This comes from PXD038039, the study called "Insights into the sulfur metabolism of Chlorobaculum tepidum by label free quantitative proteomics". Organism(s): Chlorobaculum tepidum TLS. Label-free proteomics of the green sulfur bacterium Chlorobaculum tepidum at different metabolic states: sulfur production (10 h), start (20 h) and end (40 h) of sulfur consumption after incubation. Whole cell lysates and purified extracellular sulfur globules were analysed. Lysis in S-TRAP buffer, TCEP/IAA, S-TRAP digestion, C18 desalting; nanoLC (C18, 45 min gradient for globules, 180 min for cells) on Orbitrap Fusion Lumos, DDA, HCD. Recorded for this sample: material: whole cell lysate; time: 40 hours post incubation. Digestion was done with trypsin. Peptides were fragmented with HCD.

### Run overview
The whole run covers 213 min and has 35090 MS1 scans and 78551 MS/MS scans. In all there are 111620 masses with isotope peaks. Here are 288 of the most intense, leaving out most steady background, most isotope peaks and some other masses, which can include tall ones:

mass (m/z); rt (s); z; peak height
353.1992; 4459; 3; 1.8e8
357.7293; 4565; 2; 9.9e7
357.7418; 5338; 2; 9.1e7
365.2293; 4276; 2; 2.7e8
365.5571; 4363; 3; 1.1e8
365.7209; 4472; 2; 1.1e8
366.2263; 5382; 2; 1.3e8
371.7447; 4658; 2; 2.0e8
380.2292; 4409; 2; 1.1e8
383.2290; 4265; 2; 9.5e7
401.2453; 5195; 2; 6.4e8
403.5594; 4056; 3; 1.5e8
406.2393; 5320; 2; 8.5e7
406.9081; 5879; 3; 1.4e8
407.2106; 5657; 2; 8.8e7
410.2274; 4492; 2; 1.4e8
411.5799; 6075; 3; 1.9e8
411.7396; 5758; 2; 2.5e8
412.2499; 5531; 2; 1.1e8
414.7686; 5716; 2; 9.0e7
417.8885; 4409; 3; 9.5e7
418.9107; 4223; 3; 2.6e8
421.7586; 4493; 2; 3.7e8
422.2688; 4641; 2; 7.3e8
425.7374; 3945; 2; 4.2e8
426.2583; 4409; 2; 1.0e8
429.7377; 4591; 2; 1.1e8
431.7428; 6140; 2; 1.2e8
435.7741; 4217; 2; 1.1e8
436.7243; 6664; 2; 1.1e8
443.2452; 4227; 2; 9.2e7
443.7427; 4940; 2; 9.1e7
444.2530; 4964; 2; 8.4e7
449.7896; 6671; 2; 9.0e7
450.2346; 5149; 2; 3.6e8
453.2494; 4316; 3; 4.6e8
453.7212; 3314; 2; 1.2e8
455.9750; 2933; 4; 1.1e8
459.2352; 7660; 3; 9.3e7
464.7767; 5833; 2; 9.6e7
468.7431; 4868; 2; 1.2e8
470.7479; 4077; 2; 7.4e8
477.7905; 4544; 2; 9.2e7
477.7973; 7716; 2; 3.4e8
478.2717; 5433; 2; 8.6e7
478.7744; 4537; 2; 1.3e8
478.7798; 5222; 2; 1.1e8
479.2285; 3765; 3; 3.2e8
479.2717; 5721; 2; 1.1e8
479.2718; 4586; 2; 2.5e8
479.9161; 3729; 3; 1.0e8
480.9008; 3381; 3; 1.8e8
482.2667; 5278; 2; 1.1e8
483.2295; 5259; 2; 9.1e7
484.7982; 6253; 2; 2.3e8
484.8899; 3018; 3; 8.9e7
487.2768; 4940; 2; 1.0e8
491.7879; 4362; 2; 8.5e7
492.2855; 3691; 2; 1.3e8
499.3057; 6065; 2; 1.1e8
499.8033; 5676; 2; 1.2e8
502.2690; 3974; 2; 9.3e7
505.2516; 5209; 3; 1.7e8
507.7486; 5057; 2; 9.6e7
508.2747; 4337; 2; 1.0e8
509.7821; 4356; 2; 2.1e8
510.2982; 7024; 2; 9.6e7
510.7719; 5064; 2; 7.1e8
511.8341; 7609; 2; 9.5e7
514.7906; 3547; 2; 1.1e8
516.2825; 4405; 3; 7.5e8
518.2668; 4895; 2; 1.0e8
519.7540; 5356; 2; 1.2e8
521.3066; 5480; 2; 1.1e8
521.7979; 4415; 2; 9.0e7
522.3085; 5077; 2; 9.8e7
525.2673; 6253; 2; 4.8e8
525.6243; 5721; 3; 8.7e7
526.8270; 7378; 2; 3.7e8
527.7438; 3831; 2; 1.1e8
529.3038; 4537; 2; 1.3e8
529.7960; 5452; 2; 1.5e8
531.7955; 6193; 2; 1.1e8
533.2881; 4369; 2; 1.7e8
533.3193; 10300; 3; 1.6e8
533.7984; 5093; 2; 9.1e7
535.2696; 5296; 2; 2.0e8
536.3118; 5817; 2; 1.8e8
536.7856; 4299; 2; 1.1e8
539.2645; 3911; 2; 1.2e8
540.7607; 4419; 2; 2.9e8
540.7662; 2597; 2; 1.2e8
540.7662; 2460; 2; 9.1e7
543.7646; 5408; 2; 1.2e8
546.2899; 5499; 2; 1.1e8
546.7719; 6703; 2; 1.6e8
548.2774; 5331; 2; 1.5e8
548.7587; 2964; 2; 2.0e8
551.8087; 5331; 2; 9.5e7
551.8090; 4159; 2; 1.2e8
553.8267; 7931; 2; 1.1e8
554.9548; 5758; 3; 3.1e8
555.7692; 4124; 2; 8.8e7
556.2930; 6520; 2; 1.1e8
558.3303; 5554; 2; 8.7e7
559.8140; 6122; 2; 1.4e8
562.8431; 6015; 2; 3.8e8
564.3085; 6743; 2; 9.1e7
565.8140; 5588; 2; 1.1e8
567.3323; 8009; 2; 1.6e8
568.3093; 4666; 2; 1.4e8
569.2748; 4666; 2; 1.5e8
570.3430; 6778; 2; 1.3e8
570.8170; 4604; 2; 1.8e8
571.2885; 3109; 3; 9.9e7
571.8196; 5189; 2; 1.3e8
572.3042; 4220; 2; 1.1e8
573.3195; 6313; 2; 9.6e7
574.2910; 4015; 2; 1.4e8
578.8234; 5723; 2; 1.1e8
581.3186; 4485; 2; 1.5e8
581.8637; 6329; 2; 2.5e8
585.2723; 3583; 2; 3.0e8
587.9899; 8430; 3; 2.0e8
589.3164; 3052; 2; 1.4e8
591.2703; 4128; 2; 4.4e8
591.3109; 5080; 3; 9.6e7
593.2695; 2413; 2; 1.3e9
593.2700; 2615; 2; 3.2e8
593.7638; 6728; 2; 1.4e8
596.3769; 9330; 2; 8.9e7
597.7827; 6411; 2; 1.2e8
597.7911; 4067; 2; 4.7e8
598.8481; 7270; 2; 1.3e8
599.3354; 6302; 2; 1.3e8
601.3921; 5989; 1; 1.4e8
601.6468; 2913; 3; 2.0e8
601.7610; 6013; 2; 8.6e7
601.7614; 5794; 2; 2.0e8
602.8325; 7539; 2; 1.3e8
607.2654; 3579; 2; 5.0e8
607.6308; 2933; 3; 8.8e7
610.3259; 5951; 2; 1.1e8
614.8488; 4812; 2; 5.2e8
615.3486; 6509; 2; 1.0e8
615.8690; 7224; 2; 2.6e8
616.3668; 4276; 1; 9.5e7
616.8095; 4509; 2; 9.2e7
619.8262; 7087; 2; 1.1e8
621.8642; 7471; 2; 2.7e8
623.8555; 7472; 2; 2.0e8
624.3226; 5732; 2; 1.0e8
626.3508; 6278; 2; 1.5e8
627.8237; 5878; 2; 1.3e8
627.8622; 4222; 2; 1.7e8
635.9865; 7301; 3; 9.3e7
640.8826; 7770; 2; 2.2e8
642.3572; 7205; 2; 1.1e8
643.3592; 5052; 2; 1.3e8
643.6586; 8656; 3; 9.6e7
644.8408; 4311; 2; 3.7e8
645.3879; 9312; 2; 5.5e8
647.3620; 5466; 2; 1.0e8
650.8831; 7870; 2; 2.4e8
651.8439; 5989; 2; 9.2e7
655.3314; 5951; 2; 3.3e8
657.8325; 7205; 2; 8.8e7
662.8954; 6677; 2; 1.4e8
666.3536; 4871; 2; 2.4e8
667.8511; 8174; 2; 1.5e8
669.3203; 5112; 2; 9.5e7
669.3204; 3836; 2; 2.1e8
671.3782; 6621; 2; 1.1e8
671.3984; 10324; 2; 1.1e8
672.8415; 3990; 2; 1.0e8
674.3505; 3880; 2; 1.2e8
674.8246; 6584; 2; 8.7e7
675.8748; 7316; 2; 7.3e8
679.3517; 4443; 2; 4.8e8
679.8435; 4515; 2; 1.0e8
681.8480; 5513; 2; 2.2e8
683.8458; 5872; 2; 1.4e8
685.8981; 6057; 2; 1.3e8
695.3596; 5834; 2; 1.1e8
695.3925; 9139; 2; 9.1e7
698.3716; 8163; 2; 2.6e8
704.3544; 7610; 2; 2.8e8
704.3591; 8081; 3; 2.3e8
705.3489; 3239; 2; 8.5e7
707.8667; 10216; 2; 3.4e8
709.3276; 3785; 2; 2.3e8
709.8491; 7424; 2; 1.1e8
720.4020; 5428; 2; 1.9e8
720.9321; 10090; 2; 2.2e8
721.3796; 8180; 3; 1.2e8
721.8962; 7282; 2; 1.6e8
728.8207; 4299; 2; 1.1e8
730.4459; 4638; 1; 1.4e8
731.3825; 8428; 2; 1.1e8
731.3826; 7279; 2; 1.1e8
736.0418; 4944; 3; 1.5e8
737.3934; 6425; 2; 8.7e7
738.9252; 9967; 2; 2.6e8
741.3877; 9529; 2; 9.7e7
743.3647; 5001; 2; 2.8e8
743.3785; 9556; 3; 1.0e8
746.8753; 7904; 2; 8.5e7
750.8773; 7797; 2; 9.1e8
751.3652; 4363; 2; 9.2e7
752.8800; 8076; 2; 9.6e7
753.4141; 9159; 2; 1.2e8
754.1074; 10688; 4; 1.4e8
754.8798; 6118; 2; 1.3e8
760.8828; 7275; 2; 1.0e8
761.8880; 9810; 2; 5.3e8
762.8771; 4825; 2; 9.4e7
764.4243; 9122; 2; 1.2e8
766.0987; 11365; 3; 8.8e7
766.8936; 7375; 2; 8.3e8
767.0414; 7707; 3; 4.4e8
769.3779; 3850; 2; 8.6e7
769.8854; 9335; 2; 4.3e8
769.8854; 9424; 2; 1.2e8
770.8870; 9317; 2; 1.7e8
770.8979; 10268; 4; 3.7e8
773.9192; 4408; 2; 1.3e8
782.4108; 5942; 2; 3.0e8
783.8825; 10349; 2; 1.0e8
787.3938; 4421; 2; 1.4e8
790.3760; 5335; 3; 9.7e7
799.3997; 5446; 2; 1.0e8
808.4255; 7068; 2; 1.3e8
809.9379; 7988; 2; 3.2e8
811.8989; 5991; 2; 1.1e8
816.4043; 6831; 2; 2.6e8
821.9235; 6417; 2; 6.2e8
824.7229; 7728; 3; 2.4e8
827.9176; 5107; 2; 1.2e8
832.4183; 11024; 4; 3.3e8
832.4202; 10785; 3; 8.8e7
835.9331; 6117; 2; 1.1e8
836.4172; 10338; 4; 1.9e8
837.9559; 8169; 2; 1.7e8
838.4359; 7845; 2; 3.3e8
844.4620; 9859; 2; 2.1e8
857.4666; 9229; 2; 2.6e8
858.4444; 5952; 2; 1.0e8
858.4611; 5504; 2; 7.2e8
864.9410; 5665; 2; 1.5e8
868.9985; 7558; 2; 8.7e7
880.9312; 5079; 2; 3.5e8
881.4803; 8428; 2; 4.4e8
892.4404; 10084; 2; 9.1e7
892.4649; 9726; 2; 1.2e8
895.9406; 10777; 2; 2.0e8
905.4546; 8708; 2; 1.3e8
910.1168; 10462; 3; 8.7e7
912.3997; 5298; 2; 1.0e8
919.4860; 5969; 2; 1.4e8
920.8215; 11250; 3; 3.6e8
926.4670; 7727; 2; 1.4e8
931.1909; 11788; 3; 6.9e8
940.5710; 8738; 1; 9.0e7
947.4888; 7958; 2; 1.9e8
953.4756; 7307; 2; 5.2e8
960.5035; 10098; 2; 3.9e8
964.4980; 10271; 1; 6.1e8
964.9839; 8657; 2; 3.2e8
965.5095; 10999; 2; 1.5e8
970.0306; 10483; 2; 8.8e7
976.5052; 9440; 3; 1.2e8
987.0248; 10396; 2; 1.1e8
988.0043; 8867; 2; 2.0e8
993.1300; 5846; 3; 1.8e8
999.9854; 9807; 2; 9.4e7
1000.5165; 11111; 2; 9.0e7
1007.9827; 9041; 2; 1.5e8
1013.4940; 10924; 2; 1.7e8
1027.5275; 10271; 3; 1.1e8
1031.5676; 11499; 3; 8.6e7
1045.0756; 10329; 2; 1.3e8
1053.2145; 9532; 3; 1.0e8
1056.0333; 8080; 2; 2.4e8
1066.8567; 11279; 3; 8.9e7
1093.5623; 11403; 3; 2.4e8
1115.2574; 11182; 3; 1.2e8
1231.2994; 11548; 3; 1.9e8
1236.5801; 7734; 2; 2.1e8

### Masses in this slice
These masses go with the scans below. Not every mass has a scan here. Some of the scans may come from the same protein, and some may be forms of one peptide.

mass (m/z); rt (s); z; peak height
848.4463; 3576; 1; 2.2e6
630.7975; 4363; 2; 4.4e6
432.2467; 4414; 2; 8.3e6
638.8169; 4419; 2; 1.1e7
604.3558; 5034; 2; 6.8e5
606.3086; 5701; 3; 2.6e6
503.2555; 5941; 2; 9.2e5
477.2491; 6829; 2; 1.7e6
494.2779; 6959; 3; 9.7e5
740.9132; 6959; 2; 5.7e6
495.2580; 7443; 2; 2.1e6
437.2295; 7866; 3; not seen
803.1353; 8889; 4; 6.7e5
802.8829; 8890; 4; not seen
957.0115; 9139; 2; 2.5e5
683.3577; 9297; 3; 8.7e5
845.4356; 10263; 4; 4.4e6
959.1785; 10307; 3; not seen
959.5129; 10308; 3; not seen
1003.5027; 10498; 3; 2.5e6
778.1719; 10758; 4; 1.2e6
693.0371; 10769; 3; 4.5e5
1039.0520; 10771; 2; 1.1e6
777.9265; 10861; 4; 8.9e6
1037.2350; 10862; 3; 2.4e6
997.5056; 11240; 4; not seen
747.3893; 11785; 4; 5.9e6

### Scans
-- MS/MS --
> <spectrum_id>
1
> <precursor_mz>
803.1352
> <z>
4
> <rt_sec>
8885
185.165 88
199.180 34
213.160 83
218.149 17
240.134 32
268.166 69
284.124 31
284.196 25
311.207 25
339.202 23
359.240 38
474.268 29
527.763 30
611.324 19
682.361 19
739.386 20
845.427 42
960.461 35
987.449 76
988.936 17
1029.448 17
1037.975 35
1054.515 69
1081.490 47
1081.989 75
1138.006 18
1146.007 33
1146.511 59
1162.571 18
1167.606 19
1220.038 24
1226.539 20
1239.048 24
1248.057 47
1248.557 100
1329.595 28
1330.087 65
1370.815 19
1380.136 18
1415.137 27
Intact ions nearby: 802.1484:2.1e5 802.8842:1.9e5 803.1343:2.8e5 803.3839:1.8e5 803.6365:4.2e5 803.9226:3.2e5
Identified fragments:
359.240	y3+ +LAR
474.268	y4+ +D
611.324	y5+ +H
682.361	y6+ +A
845.427	y7+ +Y
960.461	y8+ +D
987.449	y17++
1037.975	y18++ +T
1081.490	y19++ +S
1146.007	y20++ +E
1248.057	y22++ +GF
1329.595	y23++ +Y
213.160	b2+ +VI
284.196	b3+ +A
1239.048	y22-H2O++
185.165	a2+
240.134	internal-APA
268.166	internal-PAV
339.202	internal-APAV
1081.989	y19++ isotope
1146.511	y20++ isotope
1248.557	y22++ isotope
1330.087	y23++ isotope
Interpretation: VIAPAVYGFESTPSRPGWSMDDYAHDLAR picked at isotope +1
Assignment confidence: high
Source protein: 3-oxoadipate enol-lactonase, putative (CT1908, Q8KB81)

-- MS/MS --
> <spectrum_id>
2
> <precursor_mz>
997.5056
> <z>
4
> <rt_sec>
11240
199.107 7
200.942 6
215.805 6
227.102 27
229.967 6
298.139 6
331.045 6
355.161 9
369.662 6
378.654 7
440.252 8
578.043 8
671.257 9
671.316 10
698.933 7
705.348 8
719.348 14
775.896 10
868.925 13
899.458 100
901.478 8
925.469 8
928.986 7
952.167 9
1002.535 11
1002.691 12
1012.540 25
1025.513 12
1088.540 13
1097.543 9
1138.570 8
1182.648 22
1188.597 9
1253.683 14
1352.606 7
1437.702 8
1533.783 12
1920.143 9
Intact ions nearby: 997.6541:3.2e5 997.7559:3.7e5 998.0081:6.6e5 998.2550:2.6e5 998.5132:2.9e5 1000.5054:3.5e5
Identified fragments:
899.458	y7+
1012.540	y8+ +L
1182.648	y10+ +GL
1253.683	y11+ +A
1437.702	b13+
719.348	b13++
775.896	b14++ +I
868.925	b15++ +W
925.469	b16++ +L
1025.513	b18++ +AE
1097.543	b20++ +SG
1088.540	b20-H2O++
1188.597	b22-H2O++
199.107	internal-PE-CO
227.102	internal-PE
298.139	internal-PEA
355.161	internal-PEQ
Interpretation: AAQM(+15.99)FTLAHELAHIWLAESGLSNPEAGLLPEQQIER
Assignment confidence: fairly high
Source protein: IrrE N-terminal-like domain-containing protein (CT2253, Q8KAB3)

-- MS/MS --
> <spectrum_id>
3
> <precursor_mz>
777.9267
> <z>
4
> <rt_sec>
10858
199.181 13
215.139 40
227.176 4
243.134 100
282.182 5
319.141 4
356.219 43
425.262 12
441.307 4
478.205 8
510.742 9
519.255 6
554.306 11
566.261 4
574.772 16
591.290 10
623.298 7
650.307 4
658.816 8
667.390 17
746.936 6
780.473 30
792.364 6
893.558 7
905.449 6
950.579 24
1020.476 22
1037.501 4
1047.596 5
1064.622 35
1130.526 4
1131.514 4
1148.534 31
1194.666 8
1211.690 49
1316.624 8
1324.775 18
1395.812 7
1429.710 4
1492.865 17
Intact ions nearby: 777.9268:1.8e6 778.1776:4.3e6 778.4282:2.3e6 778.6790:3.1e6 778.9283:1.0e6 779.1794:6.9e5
Identified fragments:
425.262	y3+ +HLR
554.306	y4+ +E
667.390	y5+ +L
780.473	y6+ +L
893.558	y7+ +I
950.579	y8+ +G
1064.622	y9+ +N
1211.690	y10+ +F
1324.775	y11+ +I
1395.812	y12+ +A
1492.865	y13+ +P
746.936	y13++
243.134	b2+ +LE
356.219	b3+ +L
1047.596	y9-NH3+
1194.666	y10-NH3+
215.139	a2+
199.181	internal-LI-CO
227.176	internal-LI
282.182	internal-PAI
319.141	internal-FNG
478.205	internal-PDAGH
591.290	internal-PDAGHL
Interpretation: LELIPDAGHLSNLDQPAIFNGILLEHLR
Assignment confidence: fairly high
Source protein: 3-oxoadipate enol-lactonase, putative (CT1908, Q8KB81)

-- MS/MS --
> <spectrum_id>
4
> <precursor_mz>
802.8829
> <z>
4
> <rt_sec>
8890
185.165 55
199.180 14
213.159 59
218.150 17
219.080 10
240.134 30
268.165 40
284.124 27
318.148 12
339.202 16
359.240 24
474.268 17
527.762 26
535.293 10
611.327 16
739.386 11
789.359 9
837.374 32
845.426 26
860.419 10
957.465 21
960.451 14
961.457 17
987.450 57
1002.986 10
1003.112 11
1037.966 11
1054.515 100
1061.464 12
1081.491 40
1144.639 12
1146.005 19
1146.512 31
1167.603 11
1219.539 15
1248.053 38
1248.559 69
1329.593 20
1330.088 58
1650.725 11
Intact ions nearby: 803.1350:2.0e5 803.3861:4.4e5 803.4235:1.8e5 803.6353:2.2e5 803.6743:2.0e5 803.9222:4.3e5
Identified fragments:
359.240	y3+ +LAR
474.268	y4+ +D
611.327	y5+ +H
845.426	y7+ +YA
960.451	y8+ +D
987.450	y17++
1037.966	y18++ +T
1081.491	y19++ +S
1146.005	y20++ +E
1219.539	y21++ +F
1248.053	y22++ +G
1329.593	y23++ +Y
213.159	b2+ +VI
185.165	a2+
240.134	internal-APA
268.165	internal-PAV
339.202	internal-APAV
961.457	y8+ isotope
1146.512	y20++ isotope
1248.559	y22++ isotope
1330.088	y23++ isotope
Interpretation: VIAPAVYGFESTPSRPGWSMDDYAHDLAR
Assignment confidence: fairly high
Source protein: 3-oxoadipate enol-lactonase, putative (CT1908, Q8KB81)
Likely interfering peptide: VAM(+15.99)PADWPNNLLIKDHVIIPPANNVEDAK (4+), giving y2+ 218.150, b3+ 318.148, y9+ 957.465, y10+ 1054.515, y11+ 1167.603

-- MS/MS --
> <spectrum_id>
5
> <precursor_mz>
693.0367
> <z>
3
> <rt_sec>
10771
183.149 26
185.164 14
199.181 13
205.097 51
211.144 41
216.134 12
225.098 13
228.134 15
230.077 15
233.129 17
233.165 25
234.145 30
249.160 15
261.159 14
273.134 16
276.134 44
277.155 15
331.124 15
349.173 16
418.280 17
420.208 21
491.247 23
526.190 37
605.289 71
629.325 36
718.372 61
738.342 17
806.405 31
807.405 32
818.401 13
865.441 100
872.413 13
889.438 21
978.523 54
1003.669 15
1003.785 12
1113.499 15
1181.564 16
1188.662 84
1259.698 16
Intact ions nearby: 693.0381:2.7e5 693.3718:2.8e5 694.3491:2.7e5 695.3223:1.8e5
Identified fragments:
234.145	y2+ +SK
349.173	y3+ +D
420.208	y4+ +A
491.247	y5+ +A
718.372	y7+ +LN
865.441	y8+ +F
978.523	y9+ +I
1188.662	y11+ +PL
1259.698	y12+ +A
205.097	b2+ +GF
276.134	b3+ +A
605.289	b6+ +LTD
818.401	b8+ +NV
889.438	b9+ +A
216.134	y2-H2O+
872.413	b9-NH3+
183.149	internal-PL-CO
211.144	internal-PL
228.134	internal-LN
230.077	internal-DN
233.165	internal-IF-CO
261.159	internal-IF
331.124	internal-TDN
Interpretation: GFALTDNVAPLIFLNAADSK
Assignment confidence: high
Source protein: IrrE N-terminal-like domain-containing protein (CT2253, Q8KAB3)

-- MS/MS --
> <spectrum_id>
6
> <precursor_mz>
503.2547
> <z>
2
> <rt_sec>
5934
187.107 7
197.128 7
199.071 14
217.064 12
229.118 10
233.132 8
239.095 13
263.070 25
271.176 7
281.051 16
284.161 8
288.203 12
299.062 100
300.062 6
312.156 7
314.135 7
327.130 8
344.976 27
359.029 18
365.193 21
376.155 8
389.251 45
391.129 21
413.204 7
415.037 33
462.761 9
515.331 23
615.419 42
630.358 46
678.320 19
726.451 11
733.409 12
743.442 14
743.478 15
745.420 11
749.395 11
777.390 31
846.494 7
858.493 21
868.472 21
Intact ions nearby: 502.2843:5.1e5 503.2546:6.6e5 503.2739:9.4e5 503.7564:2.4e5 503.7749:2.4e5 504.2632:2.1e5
Identified fragments:
288.203	y2+ +LR
515.331	y4+ +NL
630.358	y5+ +D
743.442	y6+ +I
263.070	b2+ +M(+15.99)D
376.155	b3+ +I
271.176	y2-NH3+
199.071	b2-CH4SO+
312.156	b3-CH4SO+
Interpretation: M(+15.99)DIDNLLR
Assignment confidence: high
Source protein: PAS domain-containing protein (CT2071, Q8KAT4)
Likely interfering peptide: M(+15.99)DQLITLR (2+), giving y3+ 389.251, b3+ 391.129, y5+ 615.419, y6+ 743.478

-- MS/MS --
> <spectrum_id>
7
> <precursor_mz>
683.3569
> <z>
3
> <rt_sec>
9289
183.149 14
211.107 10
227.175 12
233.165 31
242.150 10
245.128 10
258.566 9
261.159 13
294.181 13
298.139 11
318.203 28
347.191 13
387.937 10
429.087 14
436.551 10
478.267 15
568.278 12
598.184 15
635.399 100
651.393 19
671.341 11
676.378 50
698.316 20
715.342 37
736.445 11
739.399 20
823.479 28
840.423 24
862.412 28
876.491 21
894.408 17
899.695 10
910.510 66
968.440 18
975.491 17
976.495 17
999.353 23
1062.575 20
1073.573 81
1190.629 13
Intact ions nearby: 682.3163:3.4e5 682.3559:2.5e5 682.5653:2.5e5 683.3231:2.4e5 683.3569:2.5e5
Identified fragments:
635.399	y5+
318.203	y5++
736.445	y6+ +T
823.479	y7+ +S
910.510	y8+ +S
1073.573	y9+ +Y
245.128	b2+ +FP
715.342	b7+
862.412	b8+ +F
975.491	b9+ +I
698.316	b7-NH3+
227.175	internal-LI
233.165	internal-FI-CO
261.159	internal-FI
976.495	b9+ isotope
Interpretation: FPLADGNFIYSSTPLIHR
Assignment confidence: fairly high
Source protein: Glycosyl transferase (CT0216, Q8KFV4)

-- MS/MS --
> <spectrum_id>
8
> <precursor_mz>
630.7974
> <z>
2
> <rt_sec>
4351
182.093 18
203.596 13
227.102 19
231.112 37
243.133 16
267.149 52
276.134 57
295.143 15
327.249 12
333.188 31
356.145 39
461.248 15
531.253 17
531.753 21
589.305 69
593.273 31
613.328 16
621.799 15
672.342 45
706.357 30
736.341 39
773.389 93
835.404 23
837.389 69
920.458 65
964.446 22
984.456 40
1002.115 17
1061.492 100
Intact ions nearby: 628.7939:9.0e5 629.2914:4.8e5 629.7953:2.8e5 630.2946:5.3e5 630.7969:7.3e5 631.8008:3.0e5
Identified fragments:
593.273	y5+
706.357	y6+ +I
835.404	y7+ +E
964.446	y8+ +E
1061.492	y9+ +P
531.253	y9++
182.093	b2-H2O+
621.799	p-H2O++
356.145	internal-PEE
531.753	y9++ isotope
Interpretation: QAPEEISEAMR
Assignment confidence: high
Source protein: 3-oxoadipate enol-lactonase, putative (CT1908, Q8KB81)
Likely interfering peptide: GAFFTM(+15.99)QQASR (2+), giving b3+ 276.134, y3+ 333.188, y4+ 461.248, y5+ 589.305, y6+ 736.341, y7+ 837.389, y8+ 984.456

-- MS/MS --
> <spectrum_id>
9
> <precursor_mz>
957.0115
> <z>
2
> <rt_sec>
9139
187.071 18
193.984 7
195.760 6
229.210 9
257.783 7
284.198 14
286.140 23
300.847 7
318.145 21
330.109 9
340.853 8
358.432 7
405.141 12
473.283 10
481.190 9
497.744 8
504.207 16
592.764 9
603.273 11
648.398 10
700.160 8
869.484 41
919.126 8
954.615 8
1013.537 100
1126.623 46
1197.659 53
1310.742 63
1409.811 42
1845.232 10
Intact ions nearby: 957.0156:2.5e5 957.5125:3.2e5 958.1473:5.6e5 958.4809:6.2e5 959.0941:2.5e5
Identified fragments: no ion series assigned
Interpretation: unknown

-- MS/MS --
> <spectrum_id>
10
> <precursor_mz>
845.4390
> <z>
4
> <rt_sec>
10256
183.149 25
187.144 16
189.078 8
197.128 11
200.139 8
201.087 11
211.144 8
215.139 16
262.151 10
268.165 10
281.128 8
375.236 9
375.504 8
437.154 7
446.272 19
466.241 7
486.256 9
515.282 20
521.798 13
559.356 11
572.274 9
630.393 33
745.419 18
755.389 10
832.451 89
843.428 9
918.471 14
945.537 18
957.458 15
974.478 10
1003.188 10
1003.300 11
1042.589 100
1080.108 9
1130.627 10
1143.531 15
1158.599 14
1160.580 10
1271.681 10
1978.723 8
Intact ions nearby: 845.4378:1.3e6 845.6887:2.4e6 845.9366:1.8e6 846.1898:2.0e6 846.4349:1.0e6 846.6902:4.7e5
Identified fragments:
262.151	y2+ +SR
375.236	y3+ +L
446.272	y4+ +A
559.356	y5+ +L
630.393	y6+ +A
745.419	y7+ +D
832.451	y8+ +S
945.537	y9+ +I
1042.589	y10+ +P
521.798	y10++
486.256	b4+
957.458	b9+
1143.531	b10+ +W
572.274	b10++
755.389	b14-H2O++
215.139	a2+
183.149	internal-PI-CO
211.144	internal-PI
Interpretation: LEKDGADIDWILTGHAVGEQTSPISDALALSR
Assignment confidence: fairly high
Source protein: PAS domain-containing protein (CT2071, Q8KAT4)

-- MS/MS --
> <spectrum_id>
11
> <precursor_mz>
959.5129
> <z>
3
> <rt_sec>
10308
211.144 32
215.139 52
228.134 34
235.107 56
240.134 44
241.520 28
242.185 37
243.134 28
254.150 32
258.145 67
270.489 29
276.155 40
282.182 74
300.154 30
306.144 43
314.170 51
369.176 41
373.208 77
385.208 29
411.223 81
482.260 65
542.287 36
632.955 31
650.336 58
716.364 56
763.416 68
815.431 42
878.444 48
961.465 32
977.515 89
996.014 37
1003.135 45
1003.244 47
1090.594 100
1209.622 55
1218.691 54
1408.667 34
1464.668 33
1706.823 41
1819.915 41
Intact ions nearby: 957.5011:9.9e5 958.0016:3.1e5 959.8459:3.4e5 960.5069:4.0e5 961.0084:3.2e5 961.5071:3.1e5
Identified fragments:
276.155	y2+ +EK
650.336	y6+
763.416	y7+ +L
878.444	y8+ +D
977.515	y9+ +V
1090.594	y10+ +I
1218.691	y11+ +K
1706.823	y15+
1819.915	y16+ +L
242.185	b2+ +LK
258.145	y2-H2O+
373.208	y7-H2O++
282.182	internal-PAI
306.144	internal-AYA
314.170	internal-AIE
385.208	internal-AIEA
411.223	internal-PAIE
482.260	internal-PAIEA
Interpretation: LKPAIEAYAVLDDEEKIVDLSSSIEK picked at isotope +1
Assignment confidence: fairly high
Source protein: PAS domain-containing protein (CT2071, Q8KAT4)

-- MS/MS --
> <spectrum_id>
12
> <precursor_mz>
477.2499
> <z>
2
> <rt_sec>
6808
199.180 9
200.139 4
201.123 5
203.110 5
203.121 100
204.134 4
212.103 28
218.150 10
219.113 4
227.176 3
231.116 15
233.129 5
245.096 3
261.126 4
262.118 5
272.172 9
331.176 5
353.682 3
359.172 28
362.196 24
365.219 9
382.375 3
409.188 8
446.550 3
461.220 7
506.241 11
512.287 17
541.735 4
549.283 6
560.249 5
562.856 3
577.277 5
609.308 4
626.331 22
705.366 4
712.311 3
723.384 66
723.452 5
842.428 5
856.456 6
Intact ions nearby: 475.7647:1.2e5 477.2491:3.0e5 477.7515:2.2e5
Identified fragments:
218.150	y2+ +AK
365.219	y3+ +F
512.287	y4+ +F
626.331	y5+ +N
723.384	y6+ +P
362.196	y6++
231.116	b2+ +MV
200.139	y2-H2O+
201.123	y2-NH3+
609.308	y5-NH3+
353.682	y6-NH3++
203.121	a2+
212.103	internal-PN
219.113	internal-FA
262.118	internal-NF
359.172	internal-PNF
409.188	internal-NFF
506.241	internal-PNFF
577.277	internal-PNFFA
Interpretation: MVPNFFAK
Assignment confidence: high
Source protein: 3-oxoadipate enol-lactonase, putative (CT1908, Q8KB81)

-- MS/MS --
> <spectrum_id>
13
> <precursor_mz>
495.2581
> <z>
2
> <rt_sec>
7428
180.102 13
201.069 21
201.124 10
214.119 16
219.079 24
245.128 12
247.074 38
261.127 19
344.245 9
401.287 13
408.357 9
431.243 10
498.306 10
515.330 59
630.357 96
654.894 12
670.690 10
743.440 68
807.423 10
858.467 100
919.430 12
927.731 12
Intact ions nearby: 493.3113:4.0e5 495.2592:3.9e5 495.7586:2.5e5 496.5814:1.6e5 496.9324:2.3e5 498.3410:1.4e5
Relative to scan 6, the neutral mass is about 15.99 Da lighter. Shared peaks include scan 6's y4+, y5+ and y6+. Moved by the same mass: that scan's b2+ to 247.074.
Identified fragments:
401.287	y3+ +LLR
515.330	y4+ +N
630.357	y5+ +D
743.440	y6+ +I
858.467	y7+ +D
247.074	b2+ +MD
498.306	y4-NH3+
219.079	a2+
Interpretation: MDIDNLLR
Assignment confidence: high
Source protein: PAS domain-containing protein (CT2071, Q8KAT4)

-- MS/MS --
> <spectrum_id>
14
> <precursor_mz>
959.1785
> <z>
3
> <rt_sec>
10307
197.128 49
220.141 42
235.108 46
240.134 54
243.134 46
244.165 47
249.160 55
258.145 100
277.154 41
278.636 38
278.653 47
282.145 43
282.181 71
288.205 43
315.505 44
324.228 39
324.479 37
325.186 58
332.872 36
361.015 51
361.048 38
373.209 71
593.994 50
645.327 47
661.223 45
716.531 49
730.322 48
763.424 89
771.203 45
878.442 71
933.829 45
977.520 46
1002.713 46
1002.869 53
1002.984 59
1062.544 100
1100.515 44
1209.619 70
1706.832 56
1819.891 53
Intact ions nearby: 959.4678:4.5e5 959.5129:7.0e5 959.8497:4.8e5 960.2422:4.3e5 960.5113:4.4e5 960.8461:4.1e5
Identified fragments:
763.424	y7+
878.442	y8+ +D
977.520	y9+ +V
1706.832	y15+
1819.891	y16+ +L
258.145	y2-H2O+
373.209	y7-H2O++
197.128	b4-NH3++
282.181	internal-PAI
645.327	internal-PAIEAY
Interpretation: LKPAIEAYAVLDDEEKIVDLSSSIEK
Assignment confidence: low
Source protein: PAS domain-containing protein (CT2071, Q8KAT4), if the peptide is right

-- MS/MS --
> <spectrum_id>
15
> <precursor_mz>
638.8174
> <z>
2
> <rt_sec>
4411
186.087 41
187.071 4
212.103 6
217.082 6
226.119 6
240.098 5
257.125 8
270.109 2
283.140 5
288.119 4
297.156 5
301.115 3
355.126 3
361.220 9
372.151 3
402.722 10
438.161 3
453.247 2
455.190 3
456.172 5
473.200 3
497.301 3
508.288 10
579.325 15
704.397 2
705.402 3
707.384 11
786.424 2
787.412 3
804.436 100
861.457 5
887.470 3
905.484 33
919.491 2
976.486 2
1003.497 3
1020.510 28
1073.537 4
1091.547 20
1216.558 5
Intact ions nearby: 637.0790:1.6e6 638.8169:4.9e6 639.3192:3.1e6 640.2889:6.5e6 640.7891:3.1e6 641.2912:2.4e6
Identified fragments:
361.220	y3+ +SVR
508.288	y4+ +F
579.325	y5+ +A
707.384	y6+ +Q
804.436	y7+ +P
402.722	y7++
905.484	y8+ +T
453.247	y8++
1020.510	y9+ +D
1091.547	y10+ +A
186.087	b2+ +AN
257.125	b3+ +A
372.151	b4+ +D
473.200	b5+ +T
786.424	y7-H2O+
787.412	y7-NH3+
887.470	y8-H2O+
1073.537	y10-H2O+
240.098	b3-NH3+
355.126	b4-NH3+
455.190	b5-H2O+
456.172	b5-NH3+
187.071	internal-AD
217.082	internal-DT
226.119	internal-PQ
270.109	internal-ADT-H2O
288.119	internal-ADT
297.156	internal-PQA
301.115	internal-NAD
Interpretation: ANADTPQAFSVR
Assignment confidence: high
Source protein: 3-oxoadipate enol-lactonase, putative (CT1908, Q8KB81)

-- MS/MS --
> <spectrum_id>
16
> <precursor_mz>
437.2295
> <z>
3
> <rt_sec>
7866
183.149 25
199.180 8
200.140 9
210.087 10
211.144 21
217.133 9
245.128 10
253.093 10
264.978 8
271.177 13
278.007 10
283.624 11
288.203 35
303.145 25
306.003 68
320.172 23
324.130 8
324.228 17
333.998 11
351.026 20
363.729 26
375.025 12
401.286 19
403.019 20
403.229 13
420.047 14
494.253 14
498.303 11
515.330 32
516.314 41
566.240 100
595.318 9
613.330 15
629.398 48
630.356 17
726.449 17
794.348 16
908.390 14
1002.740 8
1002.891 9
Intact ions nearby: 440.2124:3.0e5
Identified fragments:
288.203	y2+ +LR
401.286	y3+ +L
515.330	y4+ +N
630.356	y5+ +D
320.172	b2+ +YR
566.240	b4+ +MD
283.624	b4++
794.348	b6+ +ID
908.390	b7+ +N
271.177	y2-NH3+
498.303	y4-NH3+
613.330	y5-NH3+
303.145	b2-NH3+
Interpretation: YRMDIDNLLR picked at isotope +1
Assignment confidence: high
Source protein: PAS domain-containing protein (CT2071, Q8KAT4)

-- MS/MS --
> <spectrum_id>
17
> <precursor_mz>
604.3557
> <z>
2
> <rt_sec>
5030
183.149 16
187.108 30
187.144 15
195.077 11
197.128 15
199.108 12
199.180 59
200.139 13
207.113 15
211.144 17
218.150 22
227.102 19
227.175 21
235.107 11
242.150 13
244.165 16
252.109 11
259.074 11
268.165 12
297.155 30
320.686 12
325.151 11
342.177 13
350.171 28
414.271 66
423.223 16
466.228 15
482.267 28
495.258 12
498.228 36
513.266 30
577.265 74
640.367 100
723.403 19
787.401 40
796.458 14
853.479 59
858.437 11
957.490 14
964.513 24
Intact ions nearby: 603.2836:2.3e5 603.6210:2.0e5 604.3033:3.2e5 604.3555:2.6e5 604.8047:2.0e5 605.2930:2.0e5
Identified fragments:
218.150	y2+ +AK
414.271	y4+ +PV
640.367	y6+ +PE
320.686	y6++
796.458	y8+ +GV
853.479	y9+ +G
227.175	b2+ +IL
200.139	y2-H2O+
964.513	y10-NH3+
482.267	y10-H2O++
199.180	a2+
197.128	internal-VP
199.108	internal-PE-CO
227.102	internal-PE
242.150	internal-LQ
268.165	internal-PVA
342.177	internal-QGGV
423.223	internal-VPEP
Interpretation: ILQGGVPEPVAK
Assignment confidence: high
Source protein: Glycosyl transferase (CT0216, Q8KFV4)

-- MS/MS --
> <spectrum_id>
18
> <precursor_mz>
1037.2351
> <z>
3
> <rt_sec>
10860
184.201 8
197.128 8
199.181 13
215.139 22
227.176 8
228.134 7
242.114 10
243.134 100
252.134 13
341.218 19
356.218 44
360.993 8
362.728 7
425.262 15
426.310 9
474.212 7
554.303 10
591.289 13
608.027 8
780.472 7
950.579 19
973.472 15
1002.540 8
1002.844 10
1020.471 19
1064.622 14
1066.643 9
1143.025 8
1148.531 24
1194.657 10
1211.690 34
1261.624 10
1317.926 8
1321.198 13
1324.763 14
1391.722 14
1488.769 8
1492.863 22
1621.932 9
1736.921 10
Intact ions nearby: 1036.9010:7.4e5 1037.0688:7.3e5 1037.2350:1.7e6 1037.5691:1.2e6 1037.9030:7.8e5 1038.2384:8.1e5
Identified fragments:
425.262	y3+ +HLR
554.303	y4+ +E
780.472	y6+ +LL
950.579	y8+ +GI
1064.622	y9+ +N
1211.690	y10+ +F
1324.763	y11+ +I
1492.863	y13+ +PA
243.134	b2+ +LE
356.218	b3+ +L
1488.769	b14+
1194.657	y10-NH3+
215.139	a2+
199.181	internal-LI-CO
227.176	internal-LI
228.134	internal-NL
591.289	internal-PDAGHL
Interpretation: LELIPDAGHLSNLDQPAIFNGILLEHLR picked at isotope +1
Assignment confidence: medium
Alternative assignments: LELIPDAGHLSNLDQ(+0.98)PAIFNGILLEHLR [very low]
A deamidated peptide is hard to tell from a heavier isotope of the unmodified one.
Source protein: 3-oxoadipate enol-lactonase, putative (CT1908, Q8KB81)

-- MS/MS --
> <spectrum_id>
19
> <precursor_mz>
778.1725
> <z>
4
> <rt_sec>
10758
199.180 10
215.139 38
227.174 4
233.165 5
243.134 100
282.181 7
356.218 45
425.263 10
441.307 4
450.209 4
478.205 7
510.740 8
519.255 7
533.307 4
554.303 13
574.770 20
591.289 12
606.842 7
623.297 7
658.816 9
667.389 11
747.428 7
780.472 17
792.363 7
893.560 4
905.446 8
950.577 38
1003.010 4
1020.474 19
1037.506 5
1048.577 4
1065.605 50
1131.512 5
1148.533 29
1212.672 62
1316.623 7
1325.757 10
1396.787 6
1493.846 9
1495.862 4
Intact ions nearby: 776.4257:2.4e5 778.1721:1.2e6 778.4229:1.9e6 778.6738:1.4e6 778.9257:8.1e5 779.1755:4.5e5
Relative to scan 3, this peptide measures about 0.98 Da heavier. The peaks in common include scan 3's b2+, b3+, y3+, y4+, y5+, y6+, y7+ and y8+. Shifted by that mass: that scan's y9+ to 1065.605, y10+ to 1212.672, y11+ to 1325.757, y12+ to 1396.787, y13+ to 1493.846.
Identified fragments:
425.263	y3+ +HLR
554.303	y4+ +E
667.389	y5+ +L
780.472	y6+ +L
893.560	y7+ +I
950.577	y8+ +G
1065.605	y9+ +N(+0.98)
533.307	y9++
1212.672	y10+ +F
606.842	y10++
1325.757	y11+ +I
1396.787	y12+ +A
1493.846	y13+ +P
747.428	y13++
243.134	b2+ +LE
356.218	b3+ +L
1048.577	y9-NH3+
215.139	a2+
199.180	internal-LI-CO
227.174	internal-LI
282.181	internal-PAI
478.205	internal-PDAGH
591.289	internal-PDAGHL
Interpretation: LELIPDAGHLSNLDQPAIFN(+0.98)GILLEHLR
Assignment confidence: fairly high
Source protein: 3-oxoadipate enol-lactonase, putative (CT1908, Q8KB81)

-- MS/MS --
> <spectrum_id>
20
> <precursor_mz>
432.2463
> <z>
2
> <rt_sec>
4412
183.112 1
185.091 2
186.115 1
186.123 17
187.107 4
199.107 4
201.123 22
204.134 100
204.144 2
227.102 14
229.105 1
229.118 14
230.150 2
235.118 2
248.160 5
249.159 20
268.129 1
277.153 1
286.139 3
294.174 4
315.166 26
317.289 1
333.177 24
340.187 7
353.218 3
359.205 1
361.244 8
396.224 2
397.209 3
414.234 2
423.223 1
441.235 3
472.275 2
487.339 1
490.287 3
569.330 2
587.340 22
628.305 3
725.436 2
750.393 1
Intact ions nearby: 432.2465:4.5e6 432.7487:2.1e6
Identified fragments:
248.160	y2+ +TK
361.244	y3+ +L
490.287	y4+ +E
587.340	y5+ +P
294.174	y5++
277.153	b2+ +LY
230.150	y2-H2O+
472.275	y4-H2O+
569.330	y5-H2O+
249.159	a2+
340.187	internal-PEL
441.235	internal-PELT
Interpretation: LYPELTK
Assignment confidence: high
Source protein: 3-oxoadipate enol-lactonase, putative (CT1908, Q8KB81)

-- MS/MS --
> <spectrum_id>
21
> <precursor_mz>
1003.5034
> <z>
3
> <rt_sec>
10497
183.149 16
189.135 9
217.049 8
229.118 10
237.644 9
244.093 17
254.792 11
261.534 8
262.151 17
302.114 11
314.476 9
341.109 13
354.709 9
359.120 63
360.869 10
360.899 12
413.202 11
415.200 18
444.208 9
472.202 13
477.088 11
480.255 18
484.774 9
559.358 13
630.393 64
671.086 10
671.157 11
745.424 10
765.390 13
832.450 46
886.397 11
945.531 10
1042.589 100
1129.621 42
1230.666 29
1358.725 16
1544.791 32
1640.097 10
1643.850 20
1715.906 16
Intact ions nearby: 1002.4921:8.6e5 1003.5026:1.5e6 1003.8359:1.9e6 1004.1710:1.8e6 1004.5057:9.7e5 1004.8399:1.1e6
Relative to scan 10, the neutral mass is about 370.24 Da lighter. The peaks in common include scan 10's y2+, y5+, y6+, y7+, y8+, y9+ and y10+.
Identified fragments:
262.151	y2+ +SR
559.358	y5+ +LAL
630.393	y6+ +A
745.424	y7+ +D
832.450	y8+ +S
945.531	y9+ +I
1042.589	y10+ +P
1129.621	y11+ +S
1230.666	y12+ +T
1358.725	y13+ +Q
1544.791	y15+ +GE
1643.850	y16+ +V
244.093	b3+ +DGA
359.120	b4+ +D
472.202	b5+ +I
886.397	b8+ +DWI
341.109	b4-H2O+
444.208	a5+
229.118	internal-DI
302.114	internal-DW
413.202	internal-PISD
415.200	internal-IDW
Interpretation: DGADIDWILTGHAVGEQTSPISDALALSR
Assignment confidence: high
Source protein: PAS domain-containing protein (CT2071, Q8KAT4)

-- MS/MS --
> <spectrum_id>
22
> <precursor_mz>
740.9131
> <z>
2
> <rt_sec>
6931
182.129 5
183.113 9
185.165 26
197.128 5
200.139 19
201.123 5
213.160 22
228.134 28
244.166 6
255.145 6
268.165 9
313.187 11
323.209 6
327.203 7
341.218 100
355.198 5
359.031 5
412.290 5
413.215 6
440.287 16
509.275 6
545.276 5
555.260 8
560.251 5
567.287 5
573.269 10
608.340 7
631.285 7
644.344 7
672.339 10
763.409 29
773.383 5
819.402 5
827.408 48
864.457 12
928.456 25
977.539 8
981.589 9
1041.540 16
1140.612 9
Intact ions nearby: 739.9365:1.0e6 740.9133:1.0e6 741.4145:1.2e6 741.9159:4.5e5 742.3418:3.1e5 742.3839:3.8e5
Identified fragments:
255.145	y2+ +VH
413.215	y4+ +SA
560.251	y5+ +M(+15.99)
631.285	y6+ +A
827.408	y8+ +PV
928.456	y9+ +T
1041.540	y10+ +L
1140.612	y11+ +V
213.160	b2+ +LV
341.218	b3+ +Q
440.287	b4+ +V
567.287	y6-CH4SO+
763.409	y8-CH4SO+
864.457	y9-CH4SO+
977.539	y10-CH4SO+
323.209	b3-H2O+
185.165	a2+
412.290	a4+
197.128	internal-PV
200.139	internal-VQ-CO
228.134	internal-VQ
268.165	internal-PVA
327.203	internal-VQV
573.269	internal-PVAM(+15.99)SA
Interpretation: LVQVLTPVAM(+15.99)SAVH
Assignment confidence: high
Source protein: NADH dehydrogenase I, subunit 4 (ndhD, Q8KEB4)

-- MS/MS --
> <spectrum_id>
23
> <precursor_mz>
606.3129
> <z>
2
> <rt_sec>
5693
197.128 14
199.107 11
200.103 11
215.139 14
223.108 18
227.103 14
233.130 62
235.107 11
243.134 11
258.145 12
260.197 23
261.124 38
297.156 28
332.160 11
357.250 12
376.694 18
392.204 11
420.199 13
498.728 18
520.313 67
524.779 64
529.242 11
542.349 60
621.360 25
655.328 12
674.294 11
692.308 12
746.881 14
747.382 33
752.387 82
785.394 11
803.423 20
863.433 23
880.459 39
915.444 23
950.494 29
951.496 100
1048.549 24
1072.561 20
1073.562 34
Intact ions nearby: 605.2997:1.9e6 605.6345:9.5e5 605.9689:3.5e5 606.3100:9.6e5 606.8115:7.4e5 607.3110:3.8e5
Identified fragments:
260.197	y2+ +LK
520.313	y4+ +PY
621.360	y5+ +T
880.459	y7+ +QM
951.496	y8+ +A
1048.549	y9+ +P
524.779	y9++
261.124	b2+ +YP
332.160	b3+ +A
692.308	b6+ +QMT
863.433	y7-NH3+
674.294	b6-H2O+
233.130	a2+
199.107	internal-TP
200.103	internal-AQ
297.156	internal-PAQ
529.242	internal-PAQMT
Interpretation: YPAQMTPYLK
Assignment confidence: high
Source protein: PAS domain-containing protein (CT2071, Q8KAT4)

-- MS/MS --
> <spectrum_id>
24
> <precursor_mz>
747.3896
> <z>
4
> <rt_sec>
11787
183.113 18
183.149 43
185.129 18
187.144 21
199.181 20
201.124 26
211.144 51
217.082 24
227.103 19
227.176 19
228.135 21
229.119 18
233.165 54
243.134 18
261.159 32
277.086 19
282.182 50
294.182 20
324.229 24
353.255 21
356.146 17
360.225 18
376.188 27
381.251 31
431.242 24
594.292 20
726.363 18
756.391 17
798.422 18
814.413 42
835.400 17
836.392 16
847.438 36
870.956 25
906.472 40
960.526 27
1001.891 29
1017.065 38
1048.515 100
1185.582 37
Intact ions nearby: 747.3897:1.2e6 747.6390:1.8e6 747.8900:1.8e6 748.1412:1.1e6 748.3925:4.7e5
Identified fragments:
294.182	y2+ +FK
431.242	y3+ +H
1048.515	y8+
1185.582	y9+ +H
814.413	y13++
870.956	y14++ +L
906.472	y15++ +A
798.422	y22+++
261.159	b2+ +FL
376.188	b3+ +D
594.292	b5+ +FA
835.400	b8+ +PGS
233.165	a2+
183.113	internal-SL-H2O
185.129	internal-LA
199.181	internal-IL-CO
201.124	internal-SL
217.082	internal-SE
227.103	internal-PE
227.176	internal-IL
228.135	internal-AGV
229.119	internal-LD
243.134	internal-EI
Interpretation: FLDFAPGSLAGVALSEILHPEDYLHFK
Assignment confidence: fairly high
Source protein: PAS domain-containing protein (CT2071, Q8KAT4)

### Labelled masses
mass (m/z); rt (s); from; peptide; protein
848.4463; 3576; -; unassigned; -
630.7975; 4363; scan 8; QAPEEISEAMR; 3-oxoadipate enol-lactonase, putative (Q8KB81)
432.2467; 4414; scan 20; LYPELTK; 3-oxoadipate enol-lactonase, putative (Q8KB81)
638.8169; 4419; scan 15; ANADTPQAFSVR; 3-oxoadipate enol-lactonase, putative (Q8KB81)
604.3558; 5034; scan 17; ILQGGVPEPVAK; Glycosyl transferase (Q8KFV4)
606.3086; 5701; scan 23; YPAQMTPYLK; PAS domain-containing protein (Q8KAT4)
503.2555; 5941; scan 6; M(+15.99)DIDNLLR; PAS domain-containing protein (Q8KAT4)
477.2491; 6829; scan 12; MVPNFFAK; 3-oxoadipate enol-lactonase, putative (Q8KB81)
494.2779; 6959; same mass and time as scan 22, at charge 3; LVQVLTPVAM(+15.99)SAVH; ndhD
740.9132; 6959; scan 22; LVQVLTPVAM(+15.99)SAVH; ndhD
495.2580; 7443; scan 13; MDIDNLLR; PAS domain-containing protein (Q8KAT4)
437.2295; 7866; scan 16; YRMDIDNLLR picked at isotope +1; PAS domain-containing protein (Q8KAT4)
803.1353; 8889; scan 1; VIAPAVYGFESTPSRPGWSMDDYAHDLAR picked at isotope +1; 3-oxoadipate enol-lactonase, putative (Q8KB81)
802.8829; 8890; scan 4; VIAPAVYGFESTPSRPGWSMDDYAHDLAR; 3-oxoadipate enol-lactonase, putative (Q8KB81)
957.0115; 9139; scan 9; unassigned; -
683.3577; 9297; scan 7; FPLADGNFIYSSTPLIHR; Glycosyl transferase (Q8KFV4)
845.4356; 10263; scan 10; LEKDGADIDWILTGHAVGEQTSPISDALALSR; PAS domain-containing protein (Q8KAT4)
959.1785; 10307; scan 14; LKPAIEAYAVLDDEEKIVDLSSSIEK (uncertain); PAS domain-containing protein (Q8KAT4), if the peptide is right
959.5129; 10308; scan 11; LKPAIEAYAVLDDEEKIVDLSSSIEK picked at isotope +1; PAS domain-containing protein (Q8KAT4)
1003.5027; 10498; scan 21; DGADIDWILTGHAVGEQTSPISDALALSR; PAS domain-containing protein (Q8KAT4)
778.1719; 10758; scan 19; LELIPDAGHLSNLDQPAIFN(+0.98)GILLEHLR; 3-oxoadipate enol-lactonase, putative (Q8KB81)
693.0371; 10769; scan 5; GFALTDNVAPLIFLNAADSK; IrrE N-terminal-like domain-containing protein (Q8KAB3)
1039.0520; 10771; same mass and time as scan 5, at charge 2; GFALTDNVAPLIFLNAADSK; IrrE N-terminal-like domain-containing protein (Q8KAB3)
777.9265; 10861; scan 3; LELIPDAGHLSNLDQPAIFNGILLEHLR; 3-oxoadipate enol-lactonase, putative (Q8KB81)
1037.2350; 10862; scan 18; LELIPDAGHLSNLDQPAIFNGILLEHLR picked at isotope +1 (uncertain); 3-oxoadipate enol-lactonase, putative (Q8KB81)
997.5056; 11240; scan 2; AAQM(+15.99)FTLAHELAHIWLAESGLSNPEAGLLPEQQIER; IrrE N-terminal-like domain-containing protein (Q8KAB3)
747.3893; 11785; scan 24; FLDFAPGSLAGVALSEILHPEDYLHFK; PAS domain-containing protein (Q8KAT4)

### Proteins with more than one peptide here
- Scans 1, 3, 4, 8, 12, 15, 18, 19 and 20: 6 peptides of 3-oxoadipate enol-lactonase, putative (CT1908, Q8KB81). These scans cover residues 42-70, 98-104, 113-124, 143-150, 170-180 and 227-254 of its 256 residues.
- Scans 2 and 5: 2 peptides of IrrE N-terminal-like domain-containing protein (CT2253, Q8KAB3). These scans cover residues 192-247 of its 386 residues.
- Scans 6, 10, 11, 13, 16, 21, 23 and 24: 7 peptides of PAS domain-containing protein (CT2071, Q8KAT4). These scans cover residues 37-46, 59-100 and 113-165 of its 223 residues. Scan 14 may belong here too.
- Scans 7 and 17: 2 peptides of Glycosyl transferase (CT0216, Q8KFV4). These scans cover residues 142-159 and 227-238 of its 316 residues.